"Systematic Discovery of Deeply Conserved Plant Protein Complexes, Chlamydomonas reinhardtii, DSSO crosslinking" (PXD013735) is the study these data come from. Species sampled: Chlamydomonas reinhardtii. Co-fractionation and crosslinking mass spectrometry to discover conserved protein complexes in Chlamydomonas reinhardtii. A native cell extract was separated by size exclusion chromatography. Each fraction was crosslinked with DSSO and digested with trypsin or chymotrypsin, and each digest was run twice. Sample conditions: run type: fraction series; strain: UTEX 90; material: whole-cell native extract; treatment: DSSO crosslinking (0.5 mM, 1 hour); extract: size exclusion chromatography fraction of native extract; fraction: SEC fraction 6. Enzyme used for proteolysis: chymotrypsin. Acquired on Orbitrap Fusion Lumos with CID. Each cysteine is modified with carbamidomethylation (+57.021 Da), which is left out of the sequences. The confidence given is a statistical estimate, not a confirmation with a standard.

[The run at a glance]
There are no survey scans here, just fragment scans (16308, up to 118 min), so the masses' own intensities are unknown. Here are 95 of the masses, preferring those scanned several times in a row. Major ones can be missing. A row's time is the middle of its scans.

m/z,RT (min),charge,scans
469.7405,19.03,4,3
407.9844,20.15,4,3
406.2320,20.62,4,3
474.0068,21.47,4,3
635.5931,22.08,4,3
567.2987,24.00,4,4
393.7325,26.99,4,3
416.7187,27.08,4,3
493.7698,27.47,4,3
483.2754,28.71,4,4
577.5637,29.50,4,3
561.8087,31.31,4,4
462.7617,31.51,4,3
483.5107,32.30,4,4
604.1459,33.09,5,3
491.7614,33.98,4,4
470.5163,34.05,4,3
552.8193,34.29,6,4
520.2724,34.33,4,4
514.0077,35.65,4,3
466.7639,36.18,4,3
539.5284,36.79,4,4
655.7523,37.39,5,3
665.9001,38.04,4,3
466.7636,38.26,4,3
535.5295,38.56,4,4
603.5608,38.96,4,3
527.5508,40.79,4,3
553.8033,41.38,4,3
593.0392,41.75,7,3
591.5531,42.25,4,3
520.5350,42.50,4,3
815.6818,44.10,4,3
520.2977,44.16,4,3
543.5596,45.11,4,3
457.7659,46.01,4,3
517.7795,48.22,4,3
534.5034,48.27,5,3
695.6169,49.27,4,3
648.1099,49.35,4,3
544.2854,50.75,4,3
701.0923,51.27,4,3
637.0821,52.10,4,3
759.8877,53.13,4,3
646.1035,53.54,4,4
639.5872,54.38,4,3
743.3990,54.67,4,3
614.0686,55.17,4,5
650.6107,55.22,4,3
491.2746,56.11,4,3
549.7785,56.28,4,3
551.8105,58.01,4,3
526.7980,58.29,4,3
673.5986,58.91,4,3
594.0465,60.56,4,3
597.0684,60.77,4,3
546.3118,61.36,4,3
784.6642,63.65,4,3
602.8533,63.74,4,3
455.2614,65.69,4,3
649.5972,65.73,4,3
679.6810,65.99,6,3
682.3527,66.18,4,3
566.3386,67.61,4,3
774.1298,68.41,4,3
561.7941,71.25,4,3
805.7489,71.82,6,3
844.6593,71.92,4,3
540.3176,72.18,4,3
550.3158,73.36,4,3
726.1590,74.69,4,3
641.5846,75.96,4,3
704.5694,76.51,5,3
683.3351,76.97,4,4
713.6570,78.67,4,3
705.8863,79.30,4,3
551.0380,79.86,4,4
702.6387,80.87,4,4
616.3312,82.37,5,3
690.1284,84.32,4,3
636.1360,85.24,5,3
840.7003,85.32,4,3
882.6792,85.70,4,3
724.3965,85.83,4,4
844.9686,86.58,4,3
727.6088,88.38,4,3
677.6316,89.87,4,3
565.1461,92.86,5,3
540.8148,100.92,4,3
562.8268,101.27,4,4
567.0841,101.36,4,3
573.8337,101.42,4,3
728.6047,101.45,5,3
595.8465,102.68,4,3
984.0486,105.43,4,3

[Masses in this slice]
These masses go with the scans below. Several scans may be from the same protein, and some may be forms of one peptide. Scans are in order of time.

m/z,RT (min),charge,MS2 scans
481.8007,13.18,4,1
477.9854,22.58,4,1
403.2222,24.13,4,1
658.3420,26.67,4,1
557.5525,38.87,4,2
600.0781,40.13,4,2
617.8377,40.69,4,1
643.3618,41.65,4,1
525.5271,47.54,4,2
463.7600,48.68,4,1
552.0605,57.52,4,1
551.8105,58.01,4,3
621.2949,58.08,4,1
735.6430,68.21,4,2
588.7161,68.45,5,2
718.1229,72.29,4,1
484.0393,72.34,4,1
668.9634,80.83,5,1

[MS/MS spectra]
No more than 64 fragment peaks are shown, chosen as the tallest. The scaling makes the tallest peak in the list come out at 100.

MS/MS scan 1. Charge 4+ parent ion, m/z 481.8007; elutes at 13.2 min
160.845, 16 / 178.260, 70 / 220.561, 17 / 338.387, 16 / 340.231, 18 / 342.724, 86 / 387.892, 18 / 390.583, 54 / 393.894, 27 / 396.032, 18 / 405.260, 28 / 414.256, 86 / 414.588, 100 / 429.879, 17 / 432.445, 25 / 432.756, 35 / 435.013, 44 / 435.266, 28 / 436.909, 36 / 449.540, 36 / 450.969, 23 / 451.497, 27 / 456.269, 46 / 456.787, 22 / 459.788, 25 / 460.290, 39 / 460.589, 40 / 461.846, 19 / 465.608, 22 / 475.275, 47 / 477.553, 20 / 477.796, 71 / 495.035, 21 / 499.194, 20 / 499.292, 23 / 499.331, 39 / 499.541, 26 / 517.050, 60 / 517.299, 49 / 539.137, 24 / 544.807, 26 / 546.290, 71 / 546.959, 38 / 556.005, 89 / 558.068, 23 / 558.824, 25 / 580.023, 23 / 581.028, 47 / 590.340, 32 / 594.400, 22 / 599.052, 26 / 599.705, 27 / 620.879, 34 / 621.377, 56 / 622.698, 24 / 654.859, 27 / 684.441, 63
Possible identities:
1. AIKKKNGGKFPAPAKKAVA, 60%
Annotated peaks: 342.72 y7²⁺ | 414.26 b12³⁺ | 414.59 y13³⁺ | 499.33 y5-NH3 | 620.88 b12²⁺ | 621.38 y13²⁺ | 684.44 y7

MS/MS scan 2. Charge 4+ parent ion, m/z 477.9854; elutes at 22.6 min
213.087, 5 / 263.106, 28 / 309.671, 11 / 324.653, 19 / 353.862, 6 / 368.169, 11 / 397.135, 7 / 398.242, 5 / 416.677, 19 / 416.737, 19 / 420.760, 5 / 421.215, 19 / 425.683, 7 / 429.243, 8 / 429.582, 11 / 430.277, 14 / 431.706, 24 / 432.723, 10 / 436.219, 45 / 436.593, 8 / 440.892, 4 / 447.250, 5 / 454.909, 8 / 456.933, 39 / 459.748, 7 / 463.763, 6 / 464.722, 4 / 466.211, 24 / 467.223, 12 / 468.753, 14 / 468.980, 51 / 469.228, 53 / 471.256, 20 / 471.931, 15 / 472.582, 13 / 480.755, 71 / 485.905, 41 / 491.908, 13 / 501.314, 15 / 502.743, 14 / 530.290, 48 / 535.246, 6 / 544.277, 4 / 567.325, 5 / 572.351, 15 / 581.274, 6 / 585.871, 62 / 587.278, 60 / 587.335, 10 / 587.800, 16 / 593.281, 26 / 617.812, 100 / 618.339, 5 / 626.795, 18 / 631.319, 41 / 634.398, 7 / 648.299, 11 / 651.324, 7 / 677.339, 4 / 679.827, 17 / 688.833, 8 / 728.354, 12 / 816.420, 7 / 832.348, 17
Possible identities:
1. KGSYPDSDVCKNNRGVL, 90%
Annotated peaks: 324.65 b6²⁺ | 353.86 y9³⁺ | 368.17 b7²⁺ | 416.68 b8-H2O²⁺ | 421.22 y11³⁺ | 425.68 b8²⁺ | 431.71 y15⁴⁺ | 436.22 b4 | 466.21 b9-H2O²⁺ | 480.76 y8²⁺ | 491.91 y13³⁺ | 530.29 y9²⁺ | 587.80 y10²⁺ | 593.28 b16³⁺ | 631.32 y11²⁺ | 648.30 b6 | 679.83 y12-H2O²⁺ | 688.83 y12²⁺ | 728.35 y13-H2O²⁺ | 832.35 b8-H2O

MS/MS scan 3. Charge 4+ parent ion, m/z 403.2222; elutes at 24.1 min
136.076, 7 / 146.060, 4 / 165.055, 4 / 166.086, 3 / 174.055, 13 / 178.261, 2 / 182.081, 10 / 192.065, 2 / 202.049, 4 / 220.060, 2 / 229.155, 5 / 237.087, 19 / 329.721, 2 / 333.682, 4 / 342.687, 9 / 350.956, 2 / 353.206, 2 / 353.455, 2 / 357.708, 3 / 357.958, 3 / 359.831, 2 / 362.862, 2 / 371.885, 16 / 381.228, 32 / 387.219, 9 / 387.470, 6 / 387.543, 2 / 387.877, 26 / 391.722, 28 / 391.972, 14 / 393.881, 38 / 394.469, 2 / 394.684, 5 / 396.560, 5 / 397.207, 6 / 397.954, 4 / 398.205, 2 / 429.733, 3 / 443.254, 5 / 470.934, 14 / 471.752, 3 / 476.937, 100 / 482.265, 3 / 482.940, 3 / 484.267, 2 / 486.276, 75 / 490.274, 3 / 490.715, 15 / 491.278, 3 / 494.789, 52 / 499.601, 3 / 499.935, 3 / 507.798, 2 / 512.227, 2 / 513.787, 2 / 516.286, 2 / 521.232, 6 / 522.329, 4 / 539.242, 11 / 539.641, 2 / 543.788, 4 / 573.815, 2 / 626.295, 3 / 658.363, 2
Possible identities: unknown

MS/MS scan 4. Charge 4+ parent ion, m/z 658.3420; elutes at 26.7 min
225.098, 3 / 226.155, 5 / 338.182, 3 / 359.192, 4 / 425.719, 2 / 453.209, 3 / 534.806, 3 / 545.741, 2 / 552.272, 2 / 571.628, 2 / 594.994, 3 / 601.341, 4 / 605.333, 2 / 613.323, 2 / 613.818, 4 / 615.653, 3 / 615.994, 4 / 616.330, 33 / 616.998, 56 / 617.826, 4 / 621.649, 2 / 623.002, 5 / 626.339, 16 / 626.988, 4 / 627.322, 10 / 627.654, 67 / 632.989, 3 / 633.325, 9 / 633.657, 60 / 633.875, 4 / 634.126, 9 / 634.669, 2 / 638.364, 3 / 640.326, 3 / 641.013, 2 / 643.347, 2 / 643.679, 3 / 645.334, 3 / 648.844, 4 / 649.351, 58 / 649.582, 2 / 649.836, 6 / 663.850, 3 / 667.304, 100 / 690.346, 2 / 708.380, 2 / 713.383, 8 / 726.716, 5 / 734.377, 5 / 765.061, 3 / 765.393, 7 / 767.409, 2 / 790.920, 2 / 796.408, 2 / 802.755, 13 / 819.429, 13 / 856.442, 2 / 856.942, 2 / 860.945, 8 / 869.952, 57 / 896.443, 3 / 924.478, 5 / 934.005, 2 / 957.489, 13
Possible identities:
1. SHLDVDPKTGLTDQKVEEKRATY, 99%
Annotated peaks: 225.10 b2 | 338.18 b3 | 453.21 b4 | 552.27 b5 | 617.83 y10-NH3²⁺ | 623.00 y16³⁺ | 626.34 y10²⁺ | 638.36 y5 | 667.30 b6 | 690.35 b13²⁺ | 726.72 y19³⁺ | 734.38 y12²⁺ | 765.06 y20³⁺ | 765.39 y20³⁺ 13C | 767.41 y6 | 790.92 y13²⁺ | 802.76 y21³⁺ | 819.43 y14²⁺ | 860.95 y15-H2O²⁺ | 869.95 y15²⁺ | 896.44 y7 | 934.01 y16²⁺

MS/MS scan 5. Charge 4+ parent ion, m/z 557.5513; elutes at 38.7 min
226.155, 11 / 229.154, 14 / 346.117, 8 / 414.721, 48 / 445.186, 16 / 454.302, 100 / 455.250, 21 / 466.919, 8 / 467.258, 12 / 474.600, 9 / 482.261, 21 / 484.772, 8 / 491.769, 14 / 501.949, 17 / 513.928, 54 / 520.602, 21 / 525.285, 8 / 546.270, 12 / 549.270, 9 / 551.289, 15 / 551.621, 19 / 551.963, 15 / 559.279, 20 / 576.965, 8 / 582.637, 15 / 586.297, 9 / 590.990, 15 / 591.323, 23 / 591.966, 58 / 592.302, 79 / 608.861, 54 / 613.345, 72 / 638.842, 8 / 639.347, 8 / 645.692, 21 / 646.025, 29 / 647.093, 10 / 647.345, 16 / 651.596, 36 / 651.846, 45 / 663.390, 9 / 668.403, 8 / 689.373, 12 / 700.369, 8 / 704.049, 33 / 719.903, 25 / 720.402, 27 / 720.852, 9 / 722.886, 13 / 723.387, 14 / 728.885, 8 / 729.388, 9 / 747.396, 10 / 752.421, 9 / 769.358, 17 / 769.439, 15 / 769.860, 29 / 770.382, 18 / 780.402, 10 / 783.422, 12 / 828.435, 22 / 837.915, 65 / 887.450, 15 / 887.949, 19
Possible identities:
1. KQAEGKAPRFYPADDVPKPL, 90%
Annotated peaks: 229.15 y2 | 454.30 y4 | 467.26 y9-H2O²⁺ | 482.26 b13³⁺ | 520.60 b14³⁺ | 590.99 y16³⁺ | 591.32 y16³⁺ 13C | 591.97 b16³⁺ | 592.30 b16³⁺ 13C | 638.84 b11²⁺ | 639.35 b11²⁺ 13C | 668.40 y6 | 700.37 y19³⁺ | 722.89 b13²⁺ | 723.39 b13²⁺ 13C | 780.40 b14²⁺ | 783.42 y7 | 837.92 b15²⁺ | 887.45 b16²⁺ | 887.95 b16²⁺ 13C

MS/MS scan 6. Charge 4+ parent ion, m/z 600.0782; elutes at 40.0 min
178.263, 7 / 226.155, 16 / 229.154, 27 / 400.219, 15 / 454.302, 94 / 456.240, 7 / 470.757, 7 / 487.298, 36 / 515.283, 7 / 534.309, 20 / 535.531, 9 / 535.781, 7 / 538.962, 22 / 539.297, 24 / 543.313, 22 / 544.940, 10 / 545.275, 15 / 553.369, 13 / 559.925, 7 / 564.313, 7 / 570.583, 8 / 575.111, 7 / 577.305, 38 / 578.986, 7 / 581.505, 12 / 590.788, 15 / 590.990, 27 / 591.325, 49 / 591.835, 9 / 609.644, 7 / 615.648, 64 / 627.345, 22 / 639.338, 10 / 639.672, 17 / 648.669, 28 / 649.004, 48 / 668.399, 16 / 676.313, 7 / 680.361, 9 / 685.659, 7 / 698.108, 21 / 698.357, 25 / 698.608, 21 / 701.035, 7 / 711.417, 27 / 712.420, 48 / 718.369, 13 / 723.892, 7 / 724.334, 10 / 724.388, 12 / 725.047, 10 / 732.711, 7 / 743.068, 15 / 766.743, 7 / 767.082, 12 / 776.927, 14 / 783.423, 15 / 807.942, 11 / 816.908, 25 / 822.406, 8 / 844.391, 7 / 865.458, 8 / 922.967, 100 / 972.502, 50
Against scan 5, the neutral mass is about 170.11 Da heavier. The peaks in common include that scan's y2, y4, y6, y7 and y16³⁺. Moved by the same mass, divided by the ion's charge: scan 5's b11²⁺ to 723.89 (b13²⁺ here), b13²⁺ to 807.94 (b15²⁺ here), b13³⁺ to 538.96 (b15³⁺ here), b14²⁺ to 865.46 (b16²⁺ here), b14³⁺ to 577.31 (b16³⁺ here).
Possible identities:
1. VAKQAEGKAPRFYPADDVPKPL, 90%
Annotated peaks: 226.16 internal-PK | 229.15 y2 | 454.30 y4 | 515.28 b14³⁺ | 538.96 b15³⁺ | 539.30 b15³⁺ 13C | 553.37 y5 | 577.31 b16³⁺ | 590.99 y16³⁺ | 591.33 y16³⁺ 13C | 615.65 b17³⁺ | 627.35 b6 | 648.67 b18³⁺ | 649.00 b18³⁺ 13C | 668.40 y6 | 723.89 b13²⁺ | 724.39 b13²⁺ 13C | 743.07 y20³⁺ | 766.74 y21³⁺ | 767.08 y21³⁺ 13C | 783.42 y7 | 807.94 b15²⁺ | 865.46 b16²⁺ | 922.97 b17²⁺ | 972.50 b18²⁺

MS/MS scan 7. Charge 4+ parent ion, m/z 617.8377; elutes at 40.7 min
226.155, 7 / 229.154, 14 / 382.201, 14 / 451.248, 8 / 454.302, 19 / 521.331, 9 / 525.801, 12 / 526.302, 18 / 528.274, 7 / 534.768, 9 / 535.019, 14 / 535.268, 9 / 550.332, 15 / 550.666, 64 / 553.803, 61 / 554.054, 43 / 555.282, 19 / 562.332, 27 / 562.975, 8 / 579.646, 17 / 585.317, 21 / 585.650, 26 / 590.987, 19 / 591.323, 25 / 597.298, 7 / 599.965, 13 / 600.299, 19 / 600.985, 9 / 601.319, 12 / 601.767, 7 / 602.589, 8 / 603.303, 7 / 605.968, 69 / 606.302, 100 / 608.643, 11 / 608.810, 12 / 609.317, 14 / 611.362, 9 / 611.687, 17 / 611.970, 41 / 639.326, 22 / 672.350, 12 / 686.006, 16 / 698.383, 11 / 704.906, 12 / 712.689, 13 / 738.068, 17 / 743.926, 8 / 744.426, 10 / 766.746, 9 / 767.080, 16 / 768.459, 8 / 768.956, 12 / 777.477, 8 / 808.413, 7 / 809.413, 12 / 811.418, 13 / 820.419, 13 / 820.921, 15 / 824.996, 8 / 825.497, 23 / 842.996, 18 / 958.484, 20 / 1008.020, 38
Possible identities:
1. AVAKQAEGKAPRFYPADDVPKPL, 45%
Annotated peaks: 229.15 y2 | 454.30 y4 | 526.30 b11²⁺ | 590.99 y16³⁺ | 591.32 y16³⁺ 13C | 600.99 b17³⁺ | 601.32 b17³⁺ 13C | 639.33 b18³⁺ | 672.35 b19³⁺ | 698.38 b7 | 766.75 y21³⁺ | 767.08 y21³⁺ 13C | 958.48 b18²⁺ | 1008.02 b19²⁺

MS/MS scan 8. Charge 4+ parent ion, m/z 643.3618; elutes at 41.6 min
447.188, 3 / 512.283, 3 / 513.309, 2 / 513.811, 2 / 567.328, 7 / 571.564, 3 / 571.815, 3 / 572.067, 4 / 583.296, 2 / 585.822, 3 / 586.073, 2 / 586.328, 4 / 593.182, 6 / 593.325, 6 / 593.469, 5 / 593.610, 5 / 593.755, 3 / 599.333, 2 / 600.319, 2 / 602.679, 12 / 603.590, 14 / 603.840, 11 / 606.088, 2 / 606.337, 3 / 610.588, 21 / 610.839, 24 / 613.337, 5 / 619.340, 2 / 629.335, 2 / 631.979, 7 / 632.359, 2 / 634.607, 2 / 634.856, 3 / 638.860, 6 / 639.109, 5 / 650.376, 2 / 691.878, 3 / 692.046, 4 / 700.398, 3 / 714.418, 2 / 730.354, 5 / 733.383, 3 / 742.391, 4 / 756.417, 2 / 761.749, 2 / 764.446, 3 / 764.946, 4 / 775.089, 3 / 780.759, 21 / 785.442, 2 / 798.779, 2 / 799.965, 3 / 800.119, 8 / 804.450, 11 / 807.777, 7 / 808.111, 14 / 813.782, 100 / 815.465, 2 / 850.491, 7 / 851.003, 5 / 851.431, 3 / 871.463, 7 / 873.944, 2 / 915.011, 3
Possible identities:
1. TAARTQLETAKKKAQEIREEGVL, 99%
Annotated peaks: 567.33 y15³⁺ | 586.33 b11²⁺ | 629.34 b6 | 638.86 precursor-H2O⁴⁺ | 639.11 precursor-NH3⁴⁺ | 650.38 b12²⁺ | 700.40 y12²⁺ | 714.42 b13²⁺ | 761.75 b20³⁺ | 764.45 y13²⁺ | 764.95 y13²⁺ 13C | 780.76 b21³⁺ | 799.97 y14²⁺ | 800.12 y21³⁺ | 813.78 b22³⁺ | 815.47 y7 | 850.49 y15²⁺ | 871.46 b8 | 915.01 y16²⁺

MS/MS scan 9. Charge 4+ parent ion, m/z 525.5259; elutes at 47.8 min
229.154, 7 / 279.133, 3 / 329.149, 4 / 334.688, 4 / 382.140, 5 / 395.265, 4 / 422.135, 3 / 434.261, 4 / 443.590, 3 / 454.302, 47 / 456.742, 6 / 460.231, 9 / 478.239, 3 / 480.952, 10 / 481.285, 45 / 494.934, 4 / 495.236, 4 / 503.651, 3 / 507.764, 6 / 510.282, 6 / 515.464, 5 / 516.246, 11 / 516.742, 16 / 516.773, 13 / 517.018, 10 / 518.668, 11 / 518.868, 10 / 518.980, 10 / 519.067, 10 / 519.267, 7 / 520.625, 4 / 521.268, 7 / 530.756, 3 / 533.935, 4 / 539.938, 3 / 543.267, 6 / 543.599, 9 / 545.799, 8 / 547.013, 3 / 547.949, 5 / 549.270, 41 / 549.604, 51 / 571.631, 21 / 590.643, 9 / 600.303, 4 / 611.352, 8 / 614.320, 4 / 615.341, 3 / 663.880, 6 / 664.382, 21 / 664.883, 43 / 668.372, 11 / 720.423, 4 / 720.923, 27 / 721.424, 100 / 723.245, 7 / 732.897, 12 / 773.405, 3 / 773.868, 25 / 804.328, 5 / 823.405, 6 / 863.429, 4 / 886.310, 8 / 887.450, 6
Possible identities: none found

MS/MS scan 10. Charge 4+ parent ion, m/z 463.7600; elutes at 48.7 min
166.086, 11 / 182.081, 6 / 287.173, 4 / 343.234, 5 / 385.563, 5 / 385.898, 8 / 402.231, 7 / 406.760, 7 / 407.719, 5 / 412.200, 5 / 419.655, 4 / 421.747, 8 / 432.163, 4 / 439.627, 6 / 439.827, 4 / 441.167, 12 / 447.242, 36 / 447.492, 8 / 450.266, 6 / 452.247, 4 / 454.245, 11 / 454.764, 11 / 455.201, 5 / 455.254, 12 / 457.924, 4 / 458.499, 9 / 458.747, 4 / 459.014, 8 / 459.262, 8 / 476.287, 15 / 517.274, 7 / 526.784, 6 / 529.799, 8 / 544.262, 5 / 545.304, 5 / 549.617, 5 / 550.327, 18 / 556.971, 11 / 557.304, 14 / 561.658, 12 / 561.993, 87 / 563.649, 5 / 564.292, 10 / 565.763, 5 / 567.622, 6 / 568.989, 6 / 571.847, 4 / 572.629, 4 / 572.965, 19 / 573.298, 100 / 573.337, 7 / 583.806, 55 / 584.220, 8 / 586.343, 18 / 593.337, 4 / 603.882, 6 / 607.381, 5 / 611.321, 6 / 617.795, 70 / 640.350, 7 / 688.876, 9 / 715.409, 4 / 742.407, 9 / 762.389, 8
Possible identities:
1. KAIYPLNLHERTHLF, 90%
Annotated peaks: 166.09 y1 | 287.17 b5²⁺ | 459.26 precursor-H2O⁴⁺ | 476.29 b4 | 517.27 y4 | 526.78 y8²⁺ | 573.34 b5 | 583.81 y9²⁺ | 640.35 y10²⁺ | 688.88 y11²⁺

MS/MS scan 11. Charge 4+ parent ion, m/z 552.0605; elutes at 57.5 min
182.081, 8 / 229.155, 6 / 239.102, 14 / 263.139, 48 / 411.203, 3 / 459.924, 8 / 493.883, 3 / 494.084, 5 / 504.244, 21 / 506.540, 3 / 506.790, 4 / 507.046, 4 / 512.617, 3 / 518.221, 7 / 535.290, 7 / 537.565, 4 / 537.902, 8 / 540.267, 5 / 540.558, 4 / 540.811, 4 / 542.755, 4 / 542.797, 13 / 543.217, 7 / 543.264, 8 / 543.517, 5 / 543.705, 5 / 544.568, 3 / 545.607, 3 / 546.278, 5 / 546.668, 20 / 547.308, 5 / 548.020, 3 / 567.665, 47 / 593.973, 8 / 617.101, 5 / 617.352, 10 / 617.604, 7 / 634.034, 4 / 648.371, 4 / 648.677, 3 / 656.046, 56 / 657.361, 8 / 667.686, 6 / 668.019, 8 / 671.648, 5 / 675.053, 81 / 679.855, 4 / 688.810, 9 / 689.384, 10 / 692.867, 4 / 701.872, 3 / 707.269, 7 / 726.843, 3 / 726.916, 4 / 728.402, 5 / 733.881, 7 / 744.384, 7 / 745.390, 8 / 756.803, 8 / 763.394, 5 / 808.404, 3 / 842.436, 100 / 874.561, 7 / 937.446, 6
Possible identities: unknown

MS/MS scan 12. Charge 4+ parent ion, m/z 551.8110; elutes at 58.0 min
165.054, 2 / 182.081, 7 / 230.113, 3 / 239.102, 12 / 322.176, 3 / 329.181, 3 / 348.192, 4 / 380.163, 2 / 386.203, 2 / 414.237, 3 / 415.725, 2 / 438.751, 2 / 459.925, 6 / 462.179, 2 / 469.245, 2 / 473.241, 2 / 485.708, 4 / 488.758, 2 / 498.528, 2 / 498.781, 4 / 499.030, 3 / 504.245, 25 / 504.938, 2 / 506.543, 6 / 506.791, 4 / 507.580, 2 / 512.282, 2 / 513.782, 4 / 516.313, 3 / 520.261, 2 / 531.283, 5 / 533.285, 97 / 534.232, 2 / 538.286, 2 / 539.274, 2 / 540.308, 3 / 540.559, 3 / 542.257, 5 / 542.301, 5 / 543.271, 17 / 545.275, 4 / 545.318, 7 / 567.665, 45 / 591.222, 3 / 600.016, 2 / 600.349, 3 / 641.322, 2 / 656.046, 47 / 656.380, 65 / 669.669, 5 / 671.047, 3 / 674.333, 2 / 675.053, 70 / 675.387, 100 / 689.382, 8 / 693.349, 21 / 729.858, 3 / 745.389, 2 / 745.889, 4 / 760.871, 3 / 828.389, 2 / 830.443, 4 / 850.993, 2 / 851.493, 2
Possible identities:
1. RVSINEVSKHNIPLIPPAGY, 90%
Annotated peaks: 182.08 y1 | 239.10 y2 | 414.24 internal-VSIN | 459.93 b12³⁺ | 498.78 b9-NH3²⁺ | 504.25 y5 | 567.67 b15³⁺ | 600.02 b16³⁺ | 600.35 b16³⁺ 13C | 656.05 b18³⁺ | 656.38 b18³⁺ 13C | 675.05 b19³⁺ | 675.39 b19³⁺ 13C | 689.38 b12²⁺ | 850.99 b15²⁺ | 851.49 b15²⁺ 13C

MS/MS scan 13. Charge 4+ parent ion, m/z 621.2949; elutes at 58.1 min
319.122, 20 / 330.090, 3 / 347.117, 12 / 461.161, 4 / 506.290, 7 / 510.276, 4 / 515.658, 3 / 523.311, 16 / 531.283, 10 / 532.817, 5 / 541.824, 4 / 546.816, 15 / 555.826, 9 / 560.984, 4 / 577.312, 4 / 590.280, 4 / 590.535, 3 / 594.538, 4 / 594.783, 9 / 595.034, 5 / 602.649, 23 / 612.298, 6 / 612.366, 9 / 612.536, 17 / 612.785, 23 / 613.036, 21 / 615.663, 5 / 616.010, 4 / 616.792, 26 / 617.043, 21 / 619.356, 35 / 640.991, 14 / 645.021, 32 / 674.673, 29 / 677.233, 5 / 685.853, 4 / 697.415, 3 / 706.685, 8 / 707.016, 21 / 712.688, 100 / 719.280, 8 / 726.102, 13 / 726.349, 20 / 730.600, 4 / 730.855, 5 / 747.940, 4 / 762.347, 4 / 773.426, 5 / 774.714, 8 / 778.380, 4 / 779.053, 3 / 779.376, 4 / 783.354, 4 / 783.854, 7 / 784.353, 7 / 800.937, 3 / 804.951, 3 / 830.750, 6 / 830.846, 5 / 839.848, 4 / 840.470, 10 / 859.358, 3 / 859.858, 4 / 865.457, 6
Possible identities:
1. CWNTDCESLRDLQGKPIRAY, 90%
Annotated peaks: 319.12 a2 | 347.12 b2 | 461.16 b3 | 506.29 y13³⁺ | 523.31 y9²⁺ | 602.65 y15³⁺ | 616.79 precursor-H2O⁴⁺ | 617.04 precursor-NH3⁴⁺ | 619.36 y5 | 640.99 y16³⁺ | 674.67 y17³⁺ | 677.23 b5 | 712.69 y18³⁺ | 719.28 b11²⁺ | 774.71 y19³⁺ | 830.85 b13-H2O²⁺ | 839.85 b13²⁺ | 859.36 b14-H2O²⁺ | 859.86 b14-H2O²⁺ 13C

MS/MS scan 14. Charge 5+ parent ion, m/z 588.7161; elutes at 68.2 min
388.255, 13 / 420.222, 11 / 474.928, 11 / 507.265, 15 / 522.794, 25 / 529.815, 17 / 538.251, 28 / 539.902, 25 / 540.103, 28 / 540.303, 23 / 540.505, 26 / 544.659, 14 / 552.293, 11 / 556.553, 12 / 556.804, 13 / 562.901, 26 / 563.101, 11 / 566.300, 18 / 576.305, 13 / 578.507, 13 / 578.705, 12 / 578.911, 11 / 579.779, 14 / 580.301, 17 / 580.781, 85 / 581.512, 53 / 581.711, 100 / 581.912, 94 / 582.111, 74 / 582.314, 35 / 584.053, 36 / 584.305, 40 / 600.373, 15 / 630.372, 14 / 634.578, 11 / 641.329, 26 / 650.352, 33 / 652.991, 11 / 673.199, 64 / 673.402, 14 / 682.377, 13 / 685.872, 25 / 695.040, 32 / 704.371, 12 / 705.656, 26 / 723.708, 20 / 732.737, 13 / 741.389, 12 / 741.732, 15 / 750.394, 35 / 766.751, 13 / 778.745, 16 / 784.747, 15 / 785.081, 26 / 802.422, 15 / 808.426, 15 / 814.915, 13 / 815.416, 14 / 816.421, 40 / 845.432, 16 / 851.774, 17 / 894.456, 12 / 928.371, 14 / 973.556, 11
Possible identities:
1. EDRKNTIVKNLEEANQRAIEAEQKL, 90%
Annotated peaks: 388.26 y3 | 420.22 b7-H2O²⁺ | 539.90 y23⁵⁺ | 540.10 y23⁵⁺ 13C | 540.30 y23⁵⁺ 13C2 | 540.51 y23⁵⁺ 13C3 | 650.35 y11²⁺ | 685.87 y12²⁺ | 695.04 y18³⁺ | 732.74 y19³⁺ | 741.39 y13-H2O²⁺ | 741.73 b19³⁺ | 750.39 y13²⁺ | 784.75 b20³⁺ | 785.08 b20³⁺ 13C | 808.43 b21³⁺ | 814.92 y14²⁺ | 815.42 y14²⁺ 13C

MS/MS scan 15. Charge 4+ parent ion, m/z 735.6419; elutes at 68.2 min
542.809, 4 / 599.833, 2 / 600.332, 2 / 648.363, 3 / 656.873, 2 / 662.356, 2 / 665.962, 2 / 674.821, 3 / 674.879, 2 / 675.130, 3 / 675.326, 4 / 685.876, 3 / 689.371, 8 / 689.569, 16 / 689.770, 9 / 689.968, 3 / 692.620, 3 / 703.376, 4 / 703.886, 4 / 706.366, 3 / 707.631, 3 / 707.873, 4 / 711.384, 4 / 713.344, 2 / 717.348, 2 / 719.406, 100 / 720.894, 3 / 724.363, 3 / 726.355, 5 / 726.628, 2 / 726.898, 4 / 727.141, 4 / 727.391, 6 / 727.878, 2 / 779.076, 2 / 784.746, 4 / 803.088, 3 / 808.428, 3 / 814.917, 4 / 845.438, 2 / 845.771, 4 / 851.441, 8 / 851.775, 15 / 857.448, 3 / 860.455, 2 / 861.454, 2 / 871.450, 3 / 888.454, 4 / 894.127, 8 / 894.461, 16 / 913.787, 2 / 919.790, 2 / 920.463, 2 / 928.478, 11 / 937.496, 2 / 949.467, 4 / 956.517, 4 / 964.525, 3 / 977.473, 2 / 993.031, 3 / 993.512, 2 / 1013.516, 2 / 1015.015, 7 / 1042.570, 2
Same neutral mass as scan 14, in a different charge state and at about the same time. Recurring here: scan 14's b20³⁺, b21³⁺, y12²⁺ and y14²⁺.
Possible identities:
1. EDRKNTIVKNLEEANQRAIEAEQKL, 99%
Annotated peaks: 542.81 b9²⁺ | 599.83 b10²⁺ | 600.33 b10²⁺ 13C | 685.88 y12²⁺ | 720.89 b12²⁺ | 726.36 b6-H2O | 784.75 b20³⁺ | 808.43 b21³⁺ | 814.92 y14²⁺ | 851.44 b22³⁺ | 851.78 b22³⁺ 13C | 857.45 b7 | 871.45 y15²⁺ | 894.13 b23³⁺ | 894.46 b23³⁺ 13C | 928.48 y16²⁺ | 956.52 b8

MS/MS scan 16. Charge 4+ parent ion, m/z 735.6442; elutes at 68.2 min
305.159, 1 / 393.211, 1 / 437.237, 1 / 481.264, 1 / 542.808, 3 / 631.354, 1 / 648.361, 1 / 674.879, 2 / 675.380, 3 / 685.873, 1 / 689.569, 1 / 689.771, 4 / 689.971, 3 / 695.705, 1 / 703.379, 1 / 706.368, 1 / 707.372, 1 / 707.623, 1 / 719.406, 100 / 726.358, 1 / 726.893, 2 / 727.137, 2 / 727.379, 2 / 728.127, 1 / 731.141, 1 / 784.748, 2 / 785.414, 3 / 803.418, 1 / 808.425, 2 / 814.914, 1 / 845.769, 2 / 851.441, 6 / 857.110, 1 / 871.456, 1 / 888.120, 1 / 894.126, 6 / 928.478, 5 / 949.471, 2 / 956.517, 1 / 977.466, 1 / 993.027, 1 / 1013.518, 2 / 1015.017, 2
The same neutral mass as scan 14, at another charge and at about the same time. The peaks in common include that scan's b20³⁺, b21³⁺, y12²⁺ and y14²⁺.
Possible identities:
1. EDRKNTIVKNLEEANQRAIEAEQKL, 90%
Annotated peaks: 542.81 b9²⁺ | 685.87 y12²⁺ | 703.38 y24⁴⁺ | 726.36 b6-H2O | 731.14 precursor-H2O⁴⁺ | 784.75 b20³⁺ | 785.41 b13²⁺ | 808.43 b21³⁺ | 814.91 y14²⁺ | 851.44 b22³⁺ | 871.46 y15²⁺ | 894.13 b23³⁺ | 928.48 y16²⁺ | 956.52 b8

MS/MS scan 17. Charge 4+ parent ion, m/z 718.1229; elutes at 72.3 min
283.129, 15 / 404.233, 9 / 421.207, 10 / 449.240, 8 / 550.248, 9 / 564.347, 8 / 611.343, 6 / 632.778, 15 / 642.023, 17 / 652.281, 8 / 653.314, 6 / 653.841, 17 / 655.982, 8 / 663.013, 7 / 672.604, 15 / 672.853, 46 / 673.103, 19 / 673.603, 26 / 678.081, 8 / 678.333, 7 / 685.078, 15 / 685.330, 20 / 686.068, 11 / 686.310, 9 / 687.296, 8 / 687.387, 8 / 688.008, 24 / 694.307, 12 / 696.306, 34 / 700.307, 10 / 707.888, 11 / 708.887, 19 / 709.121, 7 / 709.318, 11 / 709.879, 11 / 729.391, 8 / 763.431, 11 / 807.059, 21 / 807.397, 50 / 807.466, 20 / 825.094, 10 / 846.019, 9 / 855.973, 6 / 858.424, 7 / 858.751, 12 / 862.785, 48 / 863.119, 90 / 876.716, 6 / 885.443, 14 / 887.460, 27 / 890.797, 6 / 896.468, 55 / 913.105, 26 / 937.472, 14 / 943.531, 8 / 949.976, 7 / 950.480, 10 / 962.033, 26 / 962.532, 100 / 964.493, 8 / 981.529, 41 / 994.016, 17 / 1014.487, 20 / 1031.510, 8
Possible identities:
1. KANTQARNSIEGWVASANYPVSKITY at M+1, 60%
Annotated peaks: 283.13 y2 | 404.23 y7²⁺ | 611.34 y5 | 688.01 b19³⁺ | 807.47 y7 | 825.09 b23³⁺ | 862.79 b24³⁺ | 863.12 b24³⁺ 13C | 896.47 b25³⁺ | 949.98 b18²⁺ | 950.48 b18²⁺ 13C | 1031.51 b19²⁺

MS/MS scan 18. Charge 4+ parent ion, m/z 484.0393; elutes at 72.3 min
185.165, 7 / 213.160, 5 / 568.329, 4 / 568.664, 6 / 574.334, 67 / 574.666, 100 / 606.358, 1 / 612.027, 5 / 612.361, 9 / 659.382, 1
Possible identities:
1. VIGTSTKVSLPKLDLSKF, 60%
Annotated peaks: 185.17 a2 | 213.16 b2 | 574.33 y10²⁺ | 612.03 y17³⁺ | 612.36 y17³⁺ 13C

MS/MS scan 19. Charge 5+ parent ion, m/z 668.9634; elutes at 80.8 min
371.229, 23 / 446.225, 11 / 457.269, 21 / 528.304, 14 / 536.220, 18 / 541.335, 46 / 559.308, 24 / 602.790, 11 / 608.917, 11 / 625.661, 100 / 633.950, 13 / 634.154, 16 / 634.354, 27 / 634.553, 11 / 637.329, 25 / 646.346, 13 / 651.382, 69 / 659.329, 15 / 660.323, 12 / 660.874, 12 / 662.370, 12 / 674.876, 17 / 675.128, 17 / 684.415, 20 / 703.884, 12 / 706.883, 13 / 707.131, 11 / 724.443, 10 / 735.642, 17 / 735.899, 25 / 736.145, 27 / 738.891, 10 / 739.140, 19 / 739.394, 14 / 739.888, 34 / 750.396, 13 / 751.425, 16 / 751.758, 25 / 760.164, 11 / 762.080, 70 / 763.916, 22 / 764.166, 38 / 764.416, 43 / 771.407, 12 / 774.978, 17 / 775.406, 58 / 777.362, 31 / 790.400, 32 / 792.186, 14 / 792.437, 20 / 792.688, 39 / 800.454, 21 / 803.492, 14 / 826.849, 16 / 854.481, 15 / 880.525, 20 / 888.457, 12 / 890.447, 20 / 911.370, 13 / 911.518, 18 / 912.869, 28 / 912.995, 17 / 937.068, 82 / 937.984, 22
Possible identities:
1. SSLLEDRKNTIVKNLEEANQRAIEAEQKL at M+1, 50%
2. KEEELKRKEQELERRRKEEEEQRKK, 15%
The fragments do not clearly separate these candidates.
Annotated peaks (top candidate): 371.23 y3-NH3 | 633.95 y27⁵⁺ | 634.15 y27⁵⁺ 13C | 634.35 y27⁵⁺ 13C2 | 634.55 y27⁵⁺ 13C3 | 750.40 y13²⁺

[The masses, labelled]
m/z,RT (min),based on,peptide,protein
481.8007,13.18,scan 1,AIKKKNGGKFPAPAKKAVA (uncertain),"Uncharacterized protein (A8HP90), if the peptide is right"
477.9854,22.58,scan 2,KGSYPDSDVCKNNRGVL,Uncharacterized protein (A0A2K3DJ22)
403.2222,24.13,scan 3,unknown,-
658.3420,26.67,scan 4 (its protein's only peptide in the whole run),SHLDVDPKTGLTDQKVEEKRATY,P-type Ca(2+) transporter (A0A2K3DSH1) (rests on one peptide)
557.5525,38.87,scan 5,KQAEGKAPRFYPADDVPKPL,Uncharacterized protein (A8HP90)
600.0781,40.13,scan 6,VAKQAEGKAPRFYPADDVPKPL,Uncharacterized protein (A8HP90)
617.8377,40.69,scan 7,AVAKQAEGKAPRFYPADDVPKPL (only a guess),"Uncharacterized protein (A8HP90), if the peptide is right"
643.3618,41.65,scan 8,TAARTQLETAKKKAQEIREEGVL,atpF
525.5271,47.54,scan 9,unknown,-
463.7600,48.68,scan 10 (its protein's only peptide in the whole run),KAIYPLNLHERTHLF,Eukaryotic translation initiation factor 3 subunit L (A0A2K3CNQ0) (rests on one peptide)
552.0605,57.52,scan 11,unknown,-
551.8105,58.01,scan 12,RVSINEVSKHNIPLIPPAGY,Uncharacterized protein (A0A2K3DJ22)
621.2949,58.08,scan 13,CWNTDCESLRDLQGKPIRAY,Uncharacterized protein (A0A2K3DJ22)
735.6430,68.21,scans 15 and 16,EDRKNTIVKNLEEANQRAIEAEQKL,atpF
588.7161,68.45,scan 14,EDRKNTIVKNLEEANQRAIEAEQKL,atpF
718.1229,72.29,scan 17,KANTQARNSIEGWVASANYPVSKITY at M+1 (uncertain),"Uncharacterized protein (A0A2K3DJ22), if the peptide is right"
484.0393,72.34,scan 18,VIGTSTKVSLPKLDLSKF (uncertain),"Uncharacterized protein (A8HP90), if the peptide is right"
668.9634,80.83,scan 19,SSLLEDRKNTIVKNLEEANQRAIEAEQKL at M+1 (only a guess),"atpF, if the peptide is right"

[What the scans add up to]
- Scans 2, 12 and 13: 3 peptides of Uncharacterized protein (CHLRE_07g321400v5, A0A2K3DJ22). These scans cover residues 463-479, 1089-1108 and 1459-1478 of its 1914 residues. Scan 17 may belong here too.
- Scans 5 and 6: 2 peptides of Uncharacterized protein (CHLRE_01g011000v5, A8HP90). These scans cover residues 45-66 of its 223 residues. Scans 1, 7 and 18 may belong here too.
- Scans 8, 14, 15 and 16: 2 peptides of ATP synthase subunit b, chloroplastic (atpF, Q8HTL5). These scans cover residues 50-97 of its 175 residues. Scan 19 may belong here too.